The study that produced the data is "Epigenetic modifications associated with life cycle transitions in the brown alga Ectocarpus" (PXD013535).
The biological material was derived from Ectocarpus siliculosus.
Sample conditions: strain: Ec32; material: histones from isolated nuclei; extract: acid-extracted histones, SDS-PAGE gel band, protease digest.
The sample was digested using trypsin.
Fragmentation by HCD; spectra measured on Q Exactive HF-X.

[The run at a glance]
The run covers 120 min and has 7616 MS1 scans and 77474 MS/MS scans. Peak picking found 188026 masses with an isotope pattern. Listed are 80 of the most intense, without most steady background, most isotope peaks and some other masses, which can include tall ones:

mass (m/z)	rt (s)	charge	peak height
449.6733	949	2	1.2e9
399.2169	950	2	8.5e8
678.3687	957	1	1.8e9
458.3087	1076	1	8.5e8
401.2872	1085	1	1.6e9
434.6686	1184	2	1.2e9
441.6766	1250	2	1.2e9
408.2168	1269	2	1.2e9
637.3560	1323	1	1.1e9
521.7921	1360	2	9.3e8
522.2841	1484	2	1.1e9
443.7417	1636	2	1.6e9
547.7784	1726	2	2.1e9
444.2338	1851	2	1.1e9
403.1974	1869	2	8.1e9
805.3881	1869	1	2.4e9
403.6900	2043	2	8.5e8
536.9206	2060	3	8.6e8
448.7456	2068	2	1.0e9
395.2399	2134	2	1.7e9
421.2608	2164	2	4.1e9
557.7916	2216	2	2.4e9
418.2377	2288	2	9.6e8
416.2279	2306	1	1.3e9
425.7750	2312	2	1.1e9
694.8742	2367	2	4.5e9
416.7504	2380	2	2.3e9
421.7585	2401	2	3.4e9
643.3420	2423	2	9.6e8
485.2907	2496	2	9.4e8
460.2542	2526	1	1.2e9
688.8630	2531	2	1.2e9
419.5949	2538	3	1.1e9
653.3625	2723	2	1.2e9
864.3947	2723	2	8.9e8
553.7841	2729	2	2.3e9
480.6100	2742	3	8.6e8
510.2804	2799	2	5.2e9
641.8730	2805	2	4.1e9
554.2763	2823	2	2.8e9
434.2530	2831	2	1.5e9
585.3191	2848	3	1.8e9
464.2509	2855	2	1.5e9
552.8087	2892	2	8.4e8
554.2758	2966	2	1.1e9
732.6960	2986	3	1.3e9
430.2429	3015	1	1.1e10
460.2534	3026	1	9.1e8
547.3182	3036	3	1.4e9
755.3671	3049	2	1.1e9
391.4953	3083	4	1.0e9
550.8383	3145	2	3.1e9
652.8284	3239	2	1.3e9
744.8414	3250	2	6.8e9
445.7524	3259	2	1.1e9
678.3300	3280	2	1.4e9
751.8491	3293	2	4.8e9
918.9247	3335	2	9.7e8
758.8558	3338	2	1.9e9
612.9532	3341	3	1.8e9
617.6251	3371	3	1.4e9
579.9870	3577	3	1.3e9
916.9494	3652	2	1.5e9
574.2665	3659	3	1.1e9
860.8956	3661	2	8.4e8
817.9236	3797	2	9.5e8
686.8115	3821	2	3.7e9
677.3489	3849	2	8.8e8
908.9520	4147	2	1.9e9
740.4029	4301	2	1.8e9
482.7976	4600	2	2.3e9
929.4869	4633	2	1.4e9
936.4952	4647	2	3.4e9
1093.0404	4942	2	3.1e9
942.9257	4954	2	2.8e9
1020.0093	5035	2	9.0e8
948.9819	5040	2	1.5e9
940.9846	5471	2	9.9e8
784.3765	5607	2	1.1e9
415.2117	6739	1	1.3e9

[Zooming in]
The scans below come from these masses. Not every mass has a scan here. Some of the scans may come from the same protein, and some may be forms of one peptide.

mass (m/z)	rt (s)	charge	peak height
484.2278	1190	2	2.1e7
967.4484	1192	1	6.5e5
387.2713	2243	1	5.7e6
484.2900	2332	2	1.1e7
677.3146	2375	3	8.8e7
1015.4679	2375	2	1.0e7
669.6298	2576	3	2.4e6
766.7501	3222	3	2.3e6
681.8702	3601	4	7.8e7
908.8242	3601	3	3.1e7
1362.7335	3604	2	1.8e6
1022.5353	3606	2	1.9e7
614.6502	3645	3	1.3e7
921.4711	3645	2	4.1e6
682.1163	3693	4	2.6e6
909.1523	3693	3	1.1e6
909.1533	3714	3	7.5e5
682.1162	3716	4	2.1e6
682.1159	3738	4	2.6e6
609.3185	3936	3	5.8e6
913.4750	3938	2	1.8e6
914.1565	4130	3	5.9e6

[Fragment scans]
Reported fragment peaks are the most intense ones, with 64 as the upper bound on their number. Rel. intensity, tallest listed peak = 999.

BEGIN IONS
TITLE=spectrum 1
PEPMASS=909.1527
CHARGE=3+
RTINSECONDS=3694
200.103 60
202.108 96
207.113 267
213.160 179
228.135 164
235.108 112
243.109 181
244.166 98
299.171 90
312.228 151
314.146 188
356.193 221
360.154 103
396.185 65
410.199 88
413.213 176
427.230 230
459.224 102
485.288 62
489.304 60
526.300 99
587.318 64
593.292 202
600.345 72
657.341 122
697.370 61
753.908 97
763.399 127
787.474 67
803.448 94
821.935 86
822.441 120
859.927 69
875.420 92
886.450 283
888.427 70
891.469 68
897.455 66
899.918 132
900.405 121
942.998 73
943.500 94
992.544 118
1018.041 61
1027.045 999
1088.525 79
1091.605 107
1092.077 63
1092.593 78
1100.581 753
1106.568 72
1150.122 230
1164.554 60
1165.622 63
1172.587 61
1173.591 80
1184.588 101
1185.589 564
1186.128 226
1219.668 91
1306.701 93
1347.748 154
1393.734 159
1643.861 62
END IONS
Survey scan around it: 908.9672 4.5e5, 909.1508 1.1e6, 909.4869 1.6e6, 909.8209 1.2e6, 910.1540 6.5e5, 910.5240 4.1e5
Ion assignments:
489.30 y4
787.47 y8
1643.86 y16
822.44 y16++
886.45 y17++ +Q
943.00 y18++ +L
1027.05 y20++ +PA
1100.58 y21++ +F
1150.12 y22++ +V
1306.70 y25++ +NQA
228.14 b2 +IN
356.19 b3 +Q
427.23 b4 +A
526.30 b5 +V
1018.04 y20-H2O++
1092.08 y21-NH3++
410.20 b4-NH3
243.11 int. QGG
299.17 int. QAV
314.15 int. NQA
413.21 int. NQAV
943.50 y18++ isotope
Possible identities:
- INQAVFPALQGGPHEHQ[Deamidated]IAGVATQLK | moderate, 65%
- INQAVFPALQ[Deamidated]GGPHEHQIAGVATQLK | very low, 20%

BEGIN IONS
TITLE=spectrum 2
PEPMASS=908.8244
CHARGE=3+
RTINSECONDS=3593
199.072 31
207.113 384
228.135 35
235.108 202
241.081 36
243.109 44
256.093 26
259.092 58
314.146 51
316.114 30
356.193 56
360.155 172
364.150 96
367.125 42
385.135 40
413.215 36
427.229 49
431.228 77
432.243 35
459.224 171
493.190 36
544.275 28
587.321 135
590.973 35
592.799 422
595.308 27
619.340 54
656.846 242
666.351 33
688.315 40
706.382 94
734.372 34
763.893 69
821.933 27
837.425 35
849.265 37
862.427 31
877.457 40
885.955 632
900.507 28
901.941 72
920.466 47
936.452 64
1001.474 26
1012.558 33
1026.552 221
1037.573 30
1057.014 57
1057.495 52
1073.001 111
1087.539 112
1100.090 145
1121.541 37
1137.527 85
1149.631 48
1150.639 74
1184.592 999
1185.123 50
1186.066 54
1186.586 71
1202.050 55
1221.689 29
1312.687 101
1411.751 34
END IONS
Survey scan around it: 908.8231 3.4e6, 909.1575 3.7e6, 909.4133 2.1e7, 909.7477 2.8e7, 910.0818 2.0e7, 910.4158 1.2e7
Ion assignments:
821.93 y16++
885.96 y17++ +Q
1026.55 y20++ +PAL
1100.09 y21++ +F
1149.63 y22++ +V
1185.12 y23++ +A
228.14 b2 +IN
356.19 b3 +Q
427.23 b4 +A
877.46 y17-NH3++
243.11 int. QGG
314.15 int. NQA
413.22 int. NQAV
Possible identities:
- INQAVFPALQGGPHEHQIAGVATQLK | high, 90%

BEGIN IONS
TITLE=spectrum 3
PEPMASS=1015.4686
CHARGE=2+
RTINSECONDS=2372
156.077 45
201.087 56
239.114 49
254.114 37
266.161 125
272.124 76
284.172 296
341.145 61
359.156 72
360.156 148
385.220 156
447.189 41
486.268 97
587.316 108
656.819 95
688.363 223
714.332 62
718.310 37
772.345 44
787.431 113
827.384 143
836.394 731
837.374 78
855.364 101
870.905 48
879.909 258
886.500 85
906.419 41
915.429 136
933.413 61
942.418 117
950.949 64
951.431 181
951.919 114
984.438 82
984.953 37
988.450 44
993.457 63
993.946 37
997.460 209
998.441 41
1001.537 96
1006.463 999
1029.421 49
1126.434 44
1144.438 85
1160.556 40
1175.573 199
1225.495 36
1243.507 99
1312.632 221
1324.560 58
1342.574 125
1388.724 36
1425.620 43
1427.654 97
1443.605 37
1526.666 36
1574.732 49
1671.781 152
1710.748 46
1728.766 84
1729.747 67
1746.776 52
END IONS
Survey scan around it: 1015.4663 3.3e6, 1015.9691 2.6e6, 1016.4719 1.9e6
Ion assignments:
284.17 y2 +HK
385.22 y3 +T
486.27 y4 +T
587.32 y5 +T
688.36 y6 +T
787.43 y7 +V
886.50 y8 +V
1175.57 y10 +C[Propionamide]D
1312.63 y11 +H
656.82 y11++
1427.65 y12 +D
714.33 y12++
1574.73 y13 +F
1671.78 y14 +P
836.39 y14++
879.91 y15++ +S
915.43 y16++ +A
950.95 y17++ +A
201.09 b2 +EA
272.12 b3 +A
359.16 b4 +S
718.31 b7 +PFD
855.36 b8 +H
1144.44 b10 +C[Propionamide]D
1243.51 b11 +V
1342.57 b12 +V
1746.78 b16
942.42 b17++ +H
266.16 y2-H2O
827.38 y14-H2O++
870.91 y15-H2O++
906.42 y16-H2O++
254.11 b3-H2O
341.15 b4-H2O
1126.43 b10-H2O
1225.50 b11-H2O
1324.56 b12-H2O
1425.62 b13-H2O
1526.67 b14-H2O
1728.77 b16-H2O
933.41 b17-H2O++
1006.46 p-H2O++
239.11 int. TH
360.16 int. PFD
447.19 int. SPFD
Possible identities:
- EAASPFDHC[Propionamide]DVVTTTTHK | moderate, 75%

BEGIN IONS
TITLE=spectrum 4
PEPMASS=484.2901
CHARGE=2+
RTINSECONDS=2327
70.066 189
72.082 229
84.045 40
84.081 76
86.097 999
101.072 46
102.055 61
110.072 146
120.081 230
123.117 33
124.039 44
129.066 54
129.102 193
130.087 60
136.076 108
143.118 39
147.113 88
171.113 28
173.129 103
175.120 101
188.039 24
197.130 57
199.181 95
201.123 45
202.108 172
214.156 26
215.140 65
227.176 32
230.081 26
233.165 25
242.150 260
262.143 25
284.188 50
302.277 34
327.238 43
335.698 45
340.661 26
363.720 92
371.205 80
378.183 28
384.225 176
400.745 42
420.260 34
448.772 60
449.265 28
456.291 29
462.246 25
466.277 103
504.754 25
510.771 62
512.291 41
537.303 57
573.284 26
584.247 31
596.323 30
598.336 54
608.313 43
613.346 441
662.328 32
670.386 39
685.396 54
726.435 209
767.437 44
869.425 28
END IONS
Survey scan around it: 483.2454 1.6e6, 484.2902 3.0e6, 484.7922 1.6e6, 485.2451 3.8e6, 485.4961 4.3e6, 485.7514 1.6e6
Ion assignments:
147.11 y1 +K
466.28 y3 +YR
613.35 y4 +F
726.44 y5 +I
363.72 y5++
420.26 y6++ +L
448.77 y7++ +G
129.07 b2 +AG
242.15 b3 +L
129.10 y1-H2O
130.09 y1-NH3
596.32 y4-NH3
101.07 a2
214.16 a3
143.12 int. GL-CO
171.11 int. GL
199.18 int. LI-CO
227.18 int. LI
84.08 imm(K-NH3)
86.10 imm(L/I)
120.08 imm(F)
136.08 imm(Y)
Possible identities:
- AGLIFYRK | very high, 99%

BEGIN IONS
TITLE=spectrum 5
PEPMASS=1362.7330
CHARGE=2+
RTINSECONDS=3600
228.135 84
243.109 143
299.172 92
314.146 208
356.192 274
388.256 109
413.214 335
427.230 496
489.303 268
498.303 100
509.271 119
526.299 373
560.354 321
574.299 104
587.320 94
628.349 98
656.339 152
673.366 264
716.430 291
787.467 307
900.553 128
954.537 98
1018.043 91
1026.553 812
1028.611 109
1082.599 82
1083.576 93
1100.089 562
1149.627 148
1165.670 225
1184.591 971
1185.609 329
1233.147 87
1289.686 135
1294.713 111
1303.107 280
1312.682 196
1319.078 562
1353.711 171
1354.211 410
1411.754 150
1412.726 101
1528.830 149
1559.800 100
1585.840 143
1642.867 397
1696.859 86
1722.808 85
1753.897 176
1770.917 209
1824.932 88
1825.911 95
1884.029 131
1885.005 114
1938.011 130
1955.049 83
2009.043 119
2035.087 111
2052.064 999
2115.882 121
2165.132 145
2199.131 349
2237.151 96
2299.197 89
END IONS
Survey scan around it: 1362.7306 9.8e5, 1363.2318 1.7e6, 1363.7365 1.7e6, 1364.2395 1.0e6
Same neutral mass as scan 2, in a different charge state and at about the same time. Shared peaks include that scan's b2, b3, b4, y20++, y21++ and y22++.
Ion assignments:
388.26 y3 +QLK
489.30 y4 +T
716.43 y7 +GVA
787.47 y8 +A
900.55 y9 +I
1028.61 y10 +Q
1165.67 y11 +H
1294.71 y12 +E
1528.83 y14 +PH
1585.84 y15 +G
1642.87 y16 +G
1770.92 y17 +Q
1884.03 y18 +L
1955.05 y19 +A
1026.55 y20++ +P
1100.09 y21++ +F
1149.63 y22++ +V
228.14 b2 +IN
356.19 b3 +Q
427.23 b4 +A
526.30 b5 +V
673.37 b6 +F
954.54 b9 +PAL
1082.60 b10 +Q
1559.80 b15
1696.86 b16 +H
1824.93 b17 +Q
1938.01 b18 +I
2009.04 b19 +A
2165.13 b21 +GV
1233.15 b24++ +ATQ
1289.69 b25++ +L
1753.90 y17-NH3
2035.09 y20-NH3
1018.04 y20-NH3++
509.27 b5-NH3
656.34 b6-NH3
498.30 a5
1354.21 p-NH3++
243.11 int. NQ
299.17 int. QAV
314.15 int. NQA
413.21 int. NQAV
Possible identities:
- INQAVFPALQGGPHEHQIAGVATQLK | very high, 99%

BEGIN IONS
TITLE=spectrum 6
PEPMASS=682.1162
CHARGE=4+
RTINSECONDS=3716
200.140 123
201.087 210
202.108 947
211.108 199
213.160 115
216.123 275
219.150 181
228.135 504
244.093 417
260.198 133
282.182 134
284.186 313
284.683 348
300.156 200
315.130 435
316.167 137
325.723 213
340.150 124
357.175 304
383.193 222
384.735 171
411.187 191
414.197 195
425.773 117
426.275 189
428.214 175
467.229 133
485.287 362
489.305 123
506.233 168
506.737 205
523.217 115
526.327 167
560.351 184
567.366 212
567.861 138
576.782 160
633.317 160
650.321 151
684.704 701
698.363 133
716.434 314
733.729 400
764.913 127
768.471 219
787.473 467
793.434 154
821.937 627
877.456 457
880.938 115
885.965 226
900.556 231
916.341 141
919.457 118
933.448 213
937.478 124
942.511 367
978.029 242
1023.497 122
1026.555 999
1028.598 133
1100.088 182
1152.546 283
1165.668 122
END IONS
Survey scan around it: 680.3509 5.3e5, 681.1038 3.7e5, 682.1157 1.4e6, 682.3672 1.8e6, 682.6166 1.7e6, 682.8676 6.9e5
Against scan 5, the neutral mass is about 0.98 Da heavier. Recurring here: that scan's y4, y7, y8, y9, y10, y11, y20++ and y21++. Shifted by that mass: that scan's b3 to 357.18, b4 to 428.21.
Ion assignments:
260.20 y2 +LK
489.31 y4 +TQ
716.43 y7 +GVA
787.47 y8 +A
900.56 y9 +I
1028.60 y10 +Q
1165.67 y11 +H
764.91 y14++ +PHE
793.43 y15++ +G
821.94 y16++ +G
885.97 y17++ +Q
942.51 y18++ +L
978.03 y19++ +A
1026.56 y20++ +P
684.70 y20+++
1100.09 y21++ +F
733.73 y21+++
228.14 b2 +IN
357.18 b3 +Q[Deamidated]
428.21 b4 +A
877.46 y17-NH3++
211.11 b2-NH3
340.15 b3-NH3
411.19 b4-NH3
200.14 a2
201.09 int. Q[Deamidated]A
244.09 int. NQ[Deamidated]
282.18 int. PAL
300.16 int. Q[Deamidated]AV
315.13 int. NQ[Deamidated]A
316.17 int. FPA
414.20 int. NQ[Deamidated]AV
Possible identities:
- INQ[Deamidated]AVFPALQGGPHEHQIAGVATQLK | high, 95%

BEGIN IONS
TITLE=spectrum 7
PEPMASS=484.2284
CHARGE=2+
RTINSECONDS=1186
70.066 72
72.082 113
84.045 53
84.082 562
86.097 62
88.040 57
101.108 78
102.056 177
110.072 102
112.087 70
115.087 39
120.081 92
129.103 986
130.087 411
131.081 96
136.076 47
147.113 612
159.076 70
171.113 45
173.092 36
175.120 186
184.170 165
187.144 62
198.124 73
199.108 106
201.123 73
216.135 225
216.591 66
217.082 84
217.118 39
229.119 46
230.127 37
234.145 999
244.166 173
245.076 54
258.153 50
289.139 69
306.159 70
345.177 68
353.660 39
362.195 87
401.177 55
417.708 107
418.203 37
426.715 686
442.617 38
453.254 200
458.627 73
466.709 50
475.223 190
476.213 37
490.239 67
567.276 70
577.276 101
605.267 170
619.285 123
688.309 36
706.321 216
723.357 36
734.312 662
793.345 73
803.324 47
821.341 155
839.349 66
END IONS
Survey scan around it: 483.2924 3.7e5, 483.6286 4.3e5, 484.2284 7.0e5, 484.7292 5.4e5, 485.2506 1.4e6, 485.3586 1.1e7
Ion assignments:
147.11 y1 +K
234.15 y2 +S
567.28 y5 +GFE
362.20 y6++ +R
426.72 y7++ +E
245.08 b2 +DE
401.18 b3 +R
605.27 b5 +GF
734.31 b6 +E
821.34 b7 +S
129.10 y1-H2O
130.09 y1-NH3
216.14 y2-H2O
217.12 y2-NH3
345.18 y3-H2O
417.71 y7-H2O++
418.20 y7-NH3++
803.32 b7-H2O
88.04 a1
217.08 a2
577.28 a5
793.35 a7
475.22 p-H2O++
490.24 int. ERGF
84.05 imm(E-H2O)
84.08 imm(K-NH3)
101.11 imm(K)
102.06 imm(E)
112.09 imm(R-NH3)
120.08 imm(F)
Possible identities:
- DERGFESK | very high, 99%

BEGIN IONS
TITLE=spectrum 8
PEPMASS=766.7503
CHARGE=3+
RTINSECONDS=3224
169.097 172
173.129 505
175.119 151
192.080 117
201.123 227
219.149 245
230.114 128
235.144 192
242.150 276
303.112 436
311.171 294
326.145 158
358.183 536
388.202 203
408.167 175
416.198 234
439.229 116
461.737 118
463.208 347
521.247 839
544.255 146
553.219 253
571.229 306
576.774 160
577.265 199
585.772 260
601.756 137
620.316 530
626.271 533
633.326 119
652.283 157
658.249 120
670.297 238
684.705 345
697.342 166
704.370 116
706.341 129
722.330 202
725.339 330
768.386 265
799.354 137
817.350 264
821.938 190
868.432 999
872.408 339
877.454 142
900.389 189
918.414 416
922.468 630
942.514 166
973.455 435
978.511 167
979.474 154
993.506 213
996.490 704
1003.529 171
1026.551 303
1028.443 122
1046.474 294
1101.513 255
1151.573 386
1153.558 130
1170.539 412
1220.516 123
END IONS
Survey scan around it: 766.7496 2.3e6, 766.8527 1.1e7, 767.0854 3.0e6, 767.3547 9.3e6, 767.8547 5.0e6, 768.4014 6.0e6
Ion assignments:
821.94 y16++
942.51 y18++ +LQ
1026.55 y20++ +PA
684.71 y20+++
877.45 y17-NH3++
219.15 a2
Possible identities:
- VFPALQGGPHEHQIAGVATQLK | low, 45%

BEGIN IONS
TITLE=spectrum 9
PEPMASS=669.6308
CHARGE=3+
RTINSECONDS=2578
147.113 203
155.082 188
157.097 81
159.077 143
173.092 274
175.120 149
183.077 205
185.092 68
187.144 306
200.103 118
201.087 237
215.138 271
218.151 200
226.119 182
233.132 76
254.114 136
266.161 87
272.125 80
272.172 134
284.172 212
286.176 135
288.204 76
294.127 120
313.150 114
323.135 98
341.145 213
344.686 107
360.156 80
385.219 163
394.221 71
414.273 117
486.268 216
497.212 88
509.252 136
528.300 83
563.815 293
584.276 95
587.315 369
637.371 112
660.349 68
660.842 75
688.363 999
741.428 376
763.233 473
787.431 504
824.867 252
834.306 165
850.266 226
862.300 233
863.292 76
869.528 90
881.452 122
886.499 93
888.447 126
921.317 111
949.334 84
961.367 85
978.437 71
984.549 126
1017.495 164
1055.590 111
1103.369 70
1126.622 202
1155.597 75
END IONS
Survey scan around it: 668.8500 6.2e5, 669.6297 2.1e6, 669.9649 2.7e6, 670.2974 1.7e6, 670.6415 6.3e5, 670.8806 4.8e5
Ion assignments:
147.11 y1 +K
284.17 y2 +H
385.22 y3 +T
486.27 y4 +T
587.32 y5 +T
688.36 y6 +T
344.69 y6++
787.43 y7 +V
394.22 y7++
886.50 y8 +V
824.87 y14++
201.09 b2 +EA
272.13 b3 +A
266.16 y2-H2O
183.08 b2-H2O
254.11 b3-H2O
341.15 b4-H2O
1103.37 b10-H2O
173.09 a2
360.16 int. PFD
497.21 int. PFDH
763.23 int. PFDHC[Trioxidation]D
Possible identities:
- EAASPFDHC[Trioxidation]DVVTTTTHK | moderate, 80%

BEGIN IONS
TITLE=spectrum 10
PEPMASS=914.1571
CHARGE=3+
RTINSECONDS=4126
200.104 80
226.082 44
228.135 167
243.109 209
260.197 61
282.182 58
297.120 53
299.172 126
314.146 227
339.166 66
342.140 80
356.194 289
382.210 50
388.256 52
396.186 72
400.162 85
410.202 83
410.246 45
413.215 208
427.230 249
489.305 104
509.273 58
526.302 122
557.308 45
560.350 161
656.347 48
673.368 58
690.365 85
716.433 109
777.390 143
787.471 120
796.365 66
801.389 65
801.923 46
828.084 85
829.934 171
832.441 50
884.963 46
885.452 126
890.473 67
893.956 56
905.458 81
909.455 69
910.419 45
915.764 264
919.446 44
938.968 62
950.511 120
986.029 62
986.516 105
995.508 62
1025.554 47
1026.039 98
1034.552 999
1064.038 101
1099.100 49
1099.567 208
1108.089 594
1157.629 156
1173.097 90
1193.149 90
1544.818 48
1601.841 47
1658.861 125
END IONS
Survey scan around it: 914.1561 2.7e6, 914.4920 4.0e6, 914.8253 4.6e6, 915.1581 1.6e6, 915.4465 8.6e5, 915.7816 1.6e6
Ion assignments:
260.20 y2 +LK
388.26 y3 +Q
489.31 y4 +T
716.43 y7 +GVA
787.47 y8 +A
1544.82 y14
1601.84 y15 +G
1658.86 y16 +G
829.93 y16++
893.96 y17++ +Q
950.51 y18++ +L
986.03 y19++ +A
1034.55 y20++ +P
1108.09 y21++ +F
1157.63 y22++ +V
1193.15 y23++ +A
228.14 b2 +IN
356.19 b3 +Q
427.23 b4 +A
526.30 b5 +V
673.37 b6 +F
884.96 y17-H2O++
885.45 y17-NH3++
1025.55 y20-H2O++
1026.04 y20-NH3++
1099.57 y21-NH3++
339.17 b3-NH3
410.20 b4-NH3
509.27 b5-NH3
656.35 b6-NH3
200.10 int. QA
243.11 int. NQ
282.18 int. PAL
299.17 int. QAV
314.15 int. NQA
413.22 int. NQAV
Possible identities:
- INQAVFPALQGGPHEH[Oxidation]QIAGVATQLK | very low, 30%
- INQAVFPALQGGPH[Oxidation]EHQIAGVATQLK | very low, 30%
- INQAVFPALQGGP[Oxidation]HEHQIAGVATQLK | very low, 15%

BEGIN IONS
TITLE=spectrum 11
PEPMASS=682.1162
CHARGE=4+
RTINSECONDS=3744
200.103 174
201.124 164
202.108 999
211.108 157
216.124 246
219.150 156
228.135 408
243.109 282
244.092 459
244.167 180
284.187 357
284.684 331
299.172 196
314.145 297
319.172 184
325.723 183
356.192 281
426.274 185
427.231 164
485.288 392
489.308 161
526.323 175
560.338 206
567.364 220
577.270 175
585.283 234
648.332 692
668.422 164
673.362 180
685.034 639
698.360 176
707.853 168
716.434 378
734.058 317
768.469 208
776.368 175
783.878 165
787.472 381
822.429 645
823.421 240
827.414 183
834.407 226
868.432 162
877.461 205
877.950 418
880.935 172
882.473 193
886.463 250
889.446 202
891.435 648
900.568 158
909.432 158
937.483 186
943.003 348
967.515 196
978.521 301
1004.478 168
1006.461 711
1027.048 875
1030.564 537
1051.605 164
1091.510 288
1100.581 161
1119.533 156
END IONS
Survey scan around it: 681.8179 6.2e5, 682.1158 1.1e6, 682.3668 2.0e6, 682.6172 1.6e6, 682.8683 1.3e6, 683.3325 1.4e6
Same precursor as scan 6 and at about the same time. A modification may sit on another residue here, which would move the fragments between the two sites. Recurring here: scan 6's b2, y4, y7, y8 and y9.
Ion assignments:
489.31 y4
560.34 y5 +A
716.43 y7 +GV
787.47 y8 +A
900.57 y9 +I
822.43 y16++
886.46 y17++ +Q
943.00 y18++ +L
978.52 y19++ +A
1027.05 y20++ +P
685.03 y20+++
1100.58 y21++ +F
734.06 y21+++
228.14 b2 +IN
356.19 b3 +Q
427.23 b4 +A
673.36 b6 +VF
877.46 y17-H2O++
877.95 y17-NH3++
211.11 b2-NH3
243.11 int. QGG
299.17 int. QAV
314.15 int. NQA
Possible identities:
- INQAVFPALQGGPHEHQ[Deamidated]IAGVATQLK | high, 85%

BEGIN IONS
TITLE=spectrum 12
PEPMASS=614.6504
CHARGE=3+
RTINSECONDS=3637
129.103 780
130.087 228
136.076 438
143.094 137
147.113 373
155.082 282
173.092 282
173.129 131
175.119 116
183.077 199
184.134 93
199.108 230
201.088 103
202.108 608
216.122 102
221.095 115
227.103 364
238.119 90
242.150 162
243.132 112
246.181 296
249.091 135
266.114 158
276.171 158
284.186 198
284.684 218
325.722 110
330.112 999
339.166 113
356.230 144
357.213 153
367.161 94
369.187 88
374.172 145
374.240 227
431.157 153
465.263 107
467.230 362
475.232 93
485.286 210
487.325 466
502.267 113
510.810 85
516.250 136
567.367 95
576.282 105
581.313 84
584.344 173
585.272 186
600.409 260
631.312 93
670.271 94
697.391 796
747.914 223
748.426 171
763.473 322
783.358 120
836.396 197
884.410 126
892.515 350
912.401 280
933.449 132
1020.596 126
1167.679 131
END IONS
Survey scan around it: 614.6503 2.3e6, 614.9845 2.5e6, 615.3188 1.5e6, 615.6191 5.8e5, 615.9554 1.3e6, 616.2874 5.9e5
Ion assignments:
147.11 y1 +K
246.18 y2 +V
374.24 y3 +Q
487.33 y4 +I
600.41 y5 +I
763.47 y6 +Y
892.52 y7 +E
510.81 y8++ +K
1167.68 y9 +F
584.34 y9++
697.39 y11++ +PE
747.91 y12++ +T
201.09 b2 +EA
129.10 y1-H2O
130.09 y1-NH3
356.23 y3-H2O
357.21 y3-NH3
183.08 b2-H2O
330.11 b3-H2O
431.16 b4-H2O
173.09 a2
199.11 int. TP
221.10 int. M[Oxidation]T-CO
227.10 int. PE
242.15 int. IQ
249.09 int. M[Oxidation]T
276.17 int. FK
374.17 int. PEF
502.27 int. PEFK
631.31 int. PEFKE
136.08 imm(Y)
Possible identities:
- EAM[Oxidation]TPEFKEYIIQVK | very high, 99%

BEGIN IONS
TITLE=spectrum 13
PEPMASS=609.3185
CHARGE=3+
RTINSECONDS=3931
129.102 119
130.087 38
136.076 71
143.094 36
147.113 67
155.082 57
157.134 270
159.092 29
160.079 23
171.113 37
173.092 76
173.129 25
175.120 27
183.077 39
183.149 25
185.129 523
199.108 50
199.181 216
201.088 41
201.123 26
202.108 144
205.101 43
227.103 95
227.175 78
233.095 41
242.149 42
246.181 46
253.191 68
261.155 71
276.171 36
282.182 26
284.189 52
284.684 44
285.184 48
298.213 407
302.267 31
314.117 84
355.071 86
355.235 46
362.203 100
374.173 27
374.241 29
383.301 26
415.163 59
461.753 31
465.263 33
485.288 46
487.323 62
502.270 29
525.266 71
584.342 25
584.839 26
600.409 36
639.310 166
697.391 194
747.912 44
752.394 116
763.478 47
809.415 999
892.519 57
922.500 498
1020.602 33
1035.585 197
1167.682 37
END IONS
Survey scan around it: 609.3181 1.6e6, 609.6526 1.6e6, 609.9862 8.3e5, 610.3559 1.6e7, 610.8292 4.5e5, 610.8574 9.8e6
Relative to scan 12, this peptide measures about 16.00 Da lighter. The peaks in common include scan 12's y4, y5, y6, y7, y9, y9++, y11++ and y12++.
Ion assignments:
147.11 y1 +K
246.18 y2 +V
374.24 y3 +Q
487.32 y4 +I
600.41 y5 +I
763.48 y6 +Y
892.52 y7 +E
1020.60 y8 +K
1167.68 y9 +F
584.34 y9++
697.39 y11++ +PE
747.91 y12++ +T
201.09 b2 +EA
129.10 y1-H2O
130.09 y1-NH3
183.08 b2-H2O
314.12 b3-H2O
415.16 b4-H2O
173.09 a2
136.08 imm(Y)
584.84 y9++ isotope
Possible identities:
- EAMTPEFKEYIIQVK | very high, 99%

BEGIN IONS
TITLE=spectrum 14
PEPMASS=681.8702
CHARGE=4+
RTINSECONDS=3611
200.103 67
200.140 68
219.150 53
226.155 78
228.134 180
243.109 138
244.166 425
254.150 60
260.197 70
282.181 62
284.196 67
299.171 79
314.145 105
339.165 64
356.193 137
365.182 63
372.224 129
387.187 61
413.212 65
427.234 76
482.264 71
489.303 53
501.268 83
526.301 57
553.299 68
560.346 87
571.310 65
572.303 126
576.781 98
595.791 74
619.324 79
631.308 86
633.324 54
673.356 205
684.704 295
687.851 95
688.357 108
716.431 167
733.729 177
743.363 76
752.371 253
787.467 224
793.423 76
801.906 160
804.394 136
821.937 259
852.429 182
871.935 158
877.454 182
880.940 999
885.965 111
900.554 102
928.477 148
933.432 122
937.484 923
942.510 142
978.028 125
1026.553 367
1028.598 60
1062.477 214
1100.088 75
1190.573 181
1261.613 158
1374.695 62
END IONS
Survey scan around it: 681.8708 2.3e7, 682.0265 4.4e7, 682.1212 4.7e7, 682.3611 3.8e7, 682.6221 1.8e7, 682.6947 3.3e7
Same neutral mass as scan 5, at another charge and at about the same time. The peaks in common include scan 5's b4, b5, y4, y7, y8, y9, y20++ and y21++.
Ion assignments:
260.20 y2 +LK
489.30 y4 +TQ
560.35 y5 +A
716.43 y7 +GV
787.47 y8 +A
900.55 y9 +I
793.42 y15++
821.94 y16++ +G
885.97 y17++ +Q
942.51 y18++ +L
978.03 y19++ +A
1026.55 y20++ +P
684.70 y20+++
1100.09 y21++ +F
733.73 y21+++
228.13 b2 +IN
356.19 b3 +Q
427.23 b4 +A
526.30 b5 +V
877.45 y17-NH3++
339.17 b3-NH3
200.14 a2
243.11 int. QGG
282.18 int. PAL
299.17 int. QAV
314.15 int. NQA
413.21 int. NQAV
Possible identities:
- INQAVFPALQGGPHEHQIAGVATQLK | very high, 99%
Likely interfering peptide: AVIGTVELAKEEMTAEGAPK, 3+, precursor 682.03. Ions: y2 244.17, b3 284.20, y4 372.22, y5 501.27, y6 572.30, y7 673.36, y8 804.39, y9 933.43, y10 1062.48, y11 1190.57, y12 1261.61, y13 1374.70

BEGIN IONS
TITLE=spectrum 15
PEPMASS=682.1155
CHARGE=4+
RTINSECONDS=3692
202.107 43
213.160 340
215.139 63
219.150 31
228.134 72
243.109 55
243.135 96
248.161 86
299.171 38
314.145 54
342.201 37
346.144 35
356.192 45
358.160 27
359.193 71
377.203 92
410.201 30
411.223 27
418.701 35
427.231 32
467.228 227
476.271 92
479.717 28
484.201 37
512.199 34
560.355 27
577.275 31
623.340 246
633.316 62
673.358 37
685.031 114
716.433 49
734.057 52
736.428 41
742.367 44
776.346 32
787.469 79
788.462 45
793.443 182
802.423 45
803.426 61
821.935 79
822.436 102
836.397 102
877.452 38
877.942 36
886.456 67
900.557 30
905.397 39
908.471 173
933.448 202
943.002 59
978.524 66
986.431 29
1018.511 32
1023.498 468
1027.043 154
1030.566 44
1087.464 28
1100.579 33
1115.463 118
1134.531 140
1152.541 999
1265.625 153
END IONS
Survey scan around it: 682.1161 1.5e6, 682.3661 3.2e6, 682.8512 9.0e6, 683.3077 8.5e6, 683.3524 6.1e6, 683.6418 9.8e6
The same precursor as scan 6 and at about the same time. A modification may sit on another residue here, which would move the fragments between the two sites. The peaks in common include that scan's b2, y7, y8, y9 and y16++.
Ion assignments:
716.43 y7
787.47 y8 +A
900.56 y9 +I
821.94 y16++
886.46 y17++ +Q[Deamidated]
943.00 y18++ +L
978.52 y19++ +A
1027.04 y20++ +P
685.03 y20+++
1100.58 y21++ +F
734.06 y21+++
228.13 b2 +IN
356.19 b3 +Q
427.23 b4 +A
877.45 y17-H2O++
877.94 y17-NH3++
410.20 b4-NH3
822.44 y16++ isotope
Possible identities:
- INQAVFPALQ[Deamidated]GGPHEHQIAGVATQLK | low, 60%
- INQAVFPALQGGPHEHQ[Deamidated]IAGVATQLK | very low, 25%

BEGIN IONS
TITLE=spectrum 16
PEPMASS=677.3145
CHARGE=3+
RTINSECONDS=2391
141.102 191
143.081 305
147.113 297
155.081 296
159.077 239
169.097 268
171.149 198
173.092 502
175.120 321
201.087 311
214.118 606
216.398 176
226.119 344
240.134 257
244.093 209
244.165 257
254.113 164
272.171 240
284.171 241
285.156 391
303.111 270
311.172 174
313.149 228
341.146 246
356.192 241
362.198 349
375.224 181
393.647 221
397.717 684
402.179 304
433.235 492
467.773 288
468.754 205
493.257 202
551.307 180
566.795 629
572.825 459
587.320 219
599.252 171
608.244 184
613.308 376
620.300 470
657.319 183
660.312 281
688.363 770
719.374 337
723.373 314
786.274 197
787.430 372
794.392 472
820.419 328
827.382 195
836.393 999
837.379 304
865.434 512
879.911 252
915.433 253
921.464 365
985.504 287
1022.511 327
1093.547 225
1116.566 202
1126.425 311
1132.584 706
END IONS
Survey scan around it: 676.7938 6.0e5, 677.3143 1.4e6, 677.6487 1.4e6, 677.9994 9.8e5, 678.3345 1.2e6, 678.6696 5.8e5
Ion assignments:
147.11 y1 +K
284.17 y2 +H
587.32 y5 +TTT
688.36 y6 +T
787.43 y7 +V
836.39 y14++
879.91 y15++ +S
915.43 y16++ +A
201.09 b2 +EA
285.16 y5-H2O++
827.38 y14-H2O++
254.11 b3-H2O
341.15 b4-H2O
1126.43 b10-H2O
173.09 a2
Possible identities:
- EAASPFDHC[Propionamide]DVVTTTTHK | very low, 35%

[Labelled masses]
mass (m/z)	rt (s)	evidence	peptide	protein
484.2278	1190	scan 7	DERGFESK	SHMT2
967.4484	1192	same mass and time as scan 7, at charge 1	DERGFESK	SHMT2
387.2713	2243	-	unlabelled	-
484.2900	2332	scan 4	AGLIFYRK	SHMT2
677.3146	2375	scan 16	EAASPFDHC[Propionamide]DVVTTTTHK (only a guess)	SHMT2, if the peptide is right
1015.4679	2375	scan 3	EAASPFDHC[Propionamide]DVVTTTTHK (uncertain)	SHMT2, if the peptide is right
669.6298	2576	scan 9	EAASPFDHC[Trioxidation]DVVTTTTHK (uncertain)	SHMT2, if the peptide is right
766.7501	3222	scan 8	VFPALQGGPHEHQIAGVATQLK (only a guess)	SHMT2, if the peptide is right
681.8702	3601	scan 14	INQAVFPALQGGPHEHQIAGVATQLK	SHMT2
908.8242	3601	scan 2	INQAVFPALQGGPHEHQIAGVATQLK	SHMT2
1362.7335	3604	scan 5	INQAVFPALQGGPHEHQIAGVATQLK	SHMT2
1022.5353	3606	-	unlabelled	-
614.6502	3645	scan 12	EAM[Oxidation]TPEFKEYIIQVK	SHMT2
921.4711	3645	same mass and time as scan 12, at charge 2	EAM[Oxidation]TPEFKEYIIQVK	SHMT2
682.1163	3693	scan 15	INQAVFPALQ[Deamidated]GGPHEHQIAGVATQLK (site uncertain)	SHMT2
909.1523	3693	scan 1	INQAVFPALQGGPHEHQ[Deamidated]IAGVATQLK (site uncertain)	SHMT2
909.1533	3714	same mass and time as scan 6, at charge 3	INQ[Deamidated]AVFPALQGGPHEHQIAGVATQLK	SHMT2
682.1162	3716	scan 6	INQ[Deamidated]AVFPALQGGPHEHQIAGVATQLK	SHMT2
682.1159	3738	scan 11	INQAVFPALQGGPHEHQ[Deamidated]IAGVATQLK	SHMT2
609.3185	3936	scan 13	EAMTPEFKEYIIQVK	SHMT2
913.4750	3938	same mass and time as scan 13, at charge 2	EAMTPEFKEYIIQVK	SHMT2
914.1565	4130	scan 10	INQAVFPALQGGPHEH[Oxidation]QIAGVATQLK (only a guess)	SHMT2, if the peptide is right

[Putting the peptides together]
- Scans 1, 2, 4, 5, 6, 7, 11, 12, 13, 14 and 15: 4 peptides of Serine hydroxymethyltransferase (SHMT2, D8LFD6). These scans cover residues 260-316 of its 471 residues. Scans 3, 8, 9, 10 and 16 may belong here too.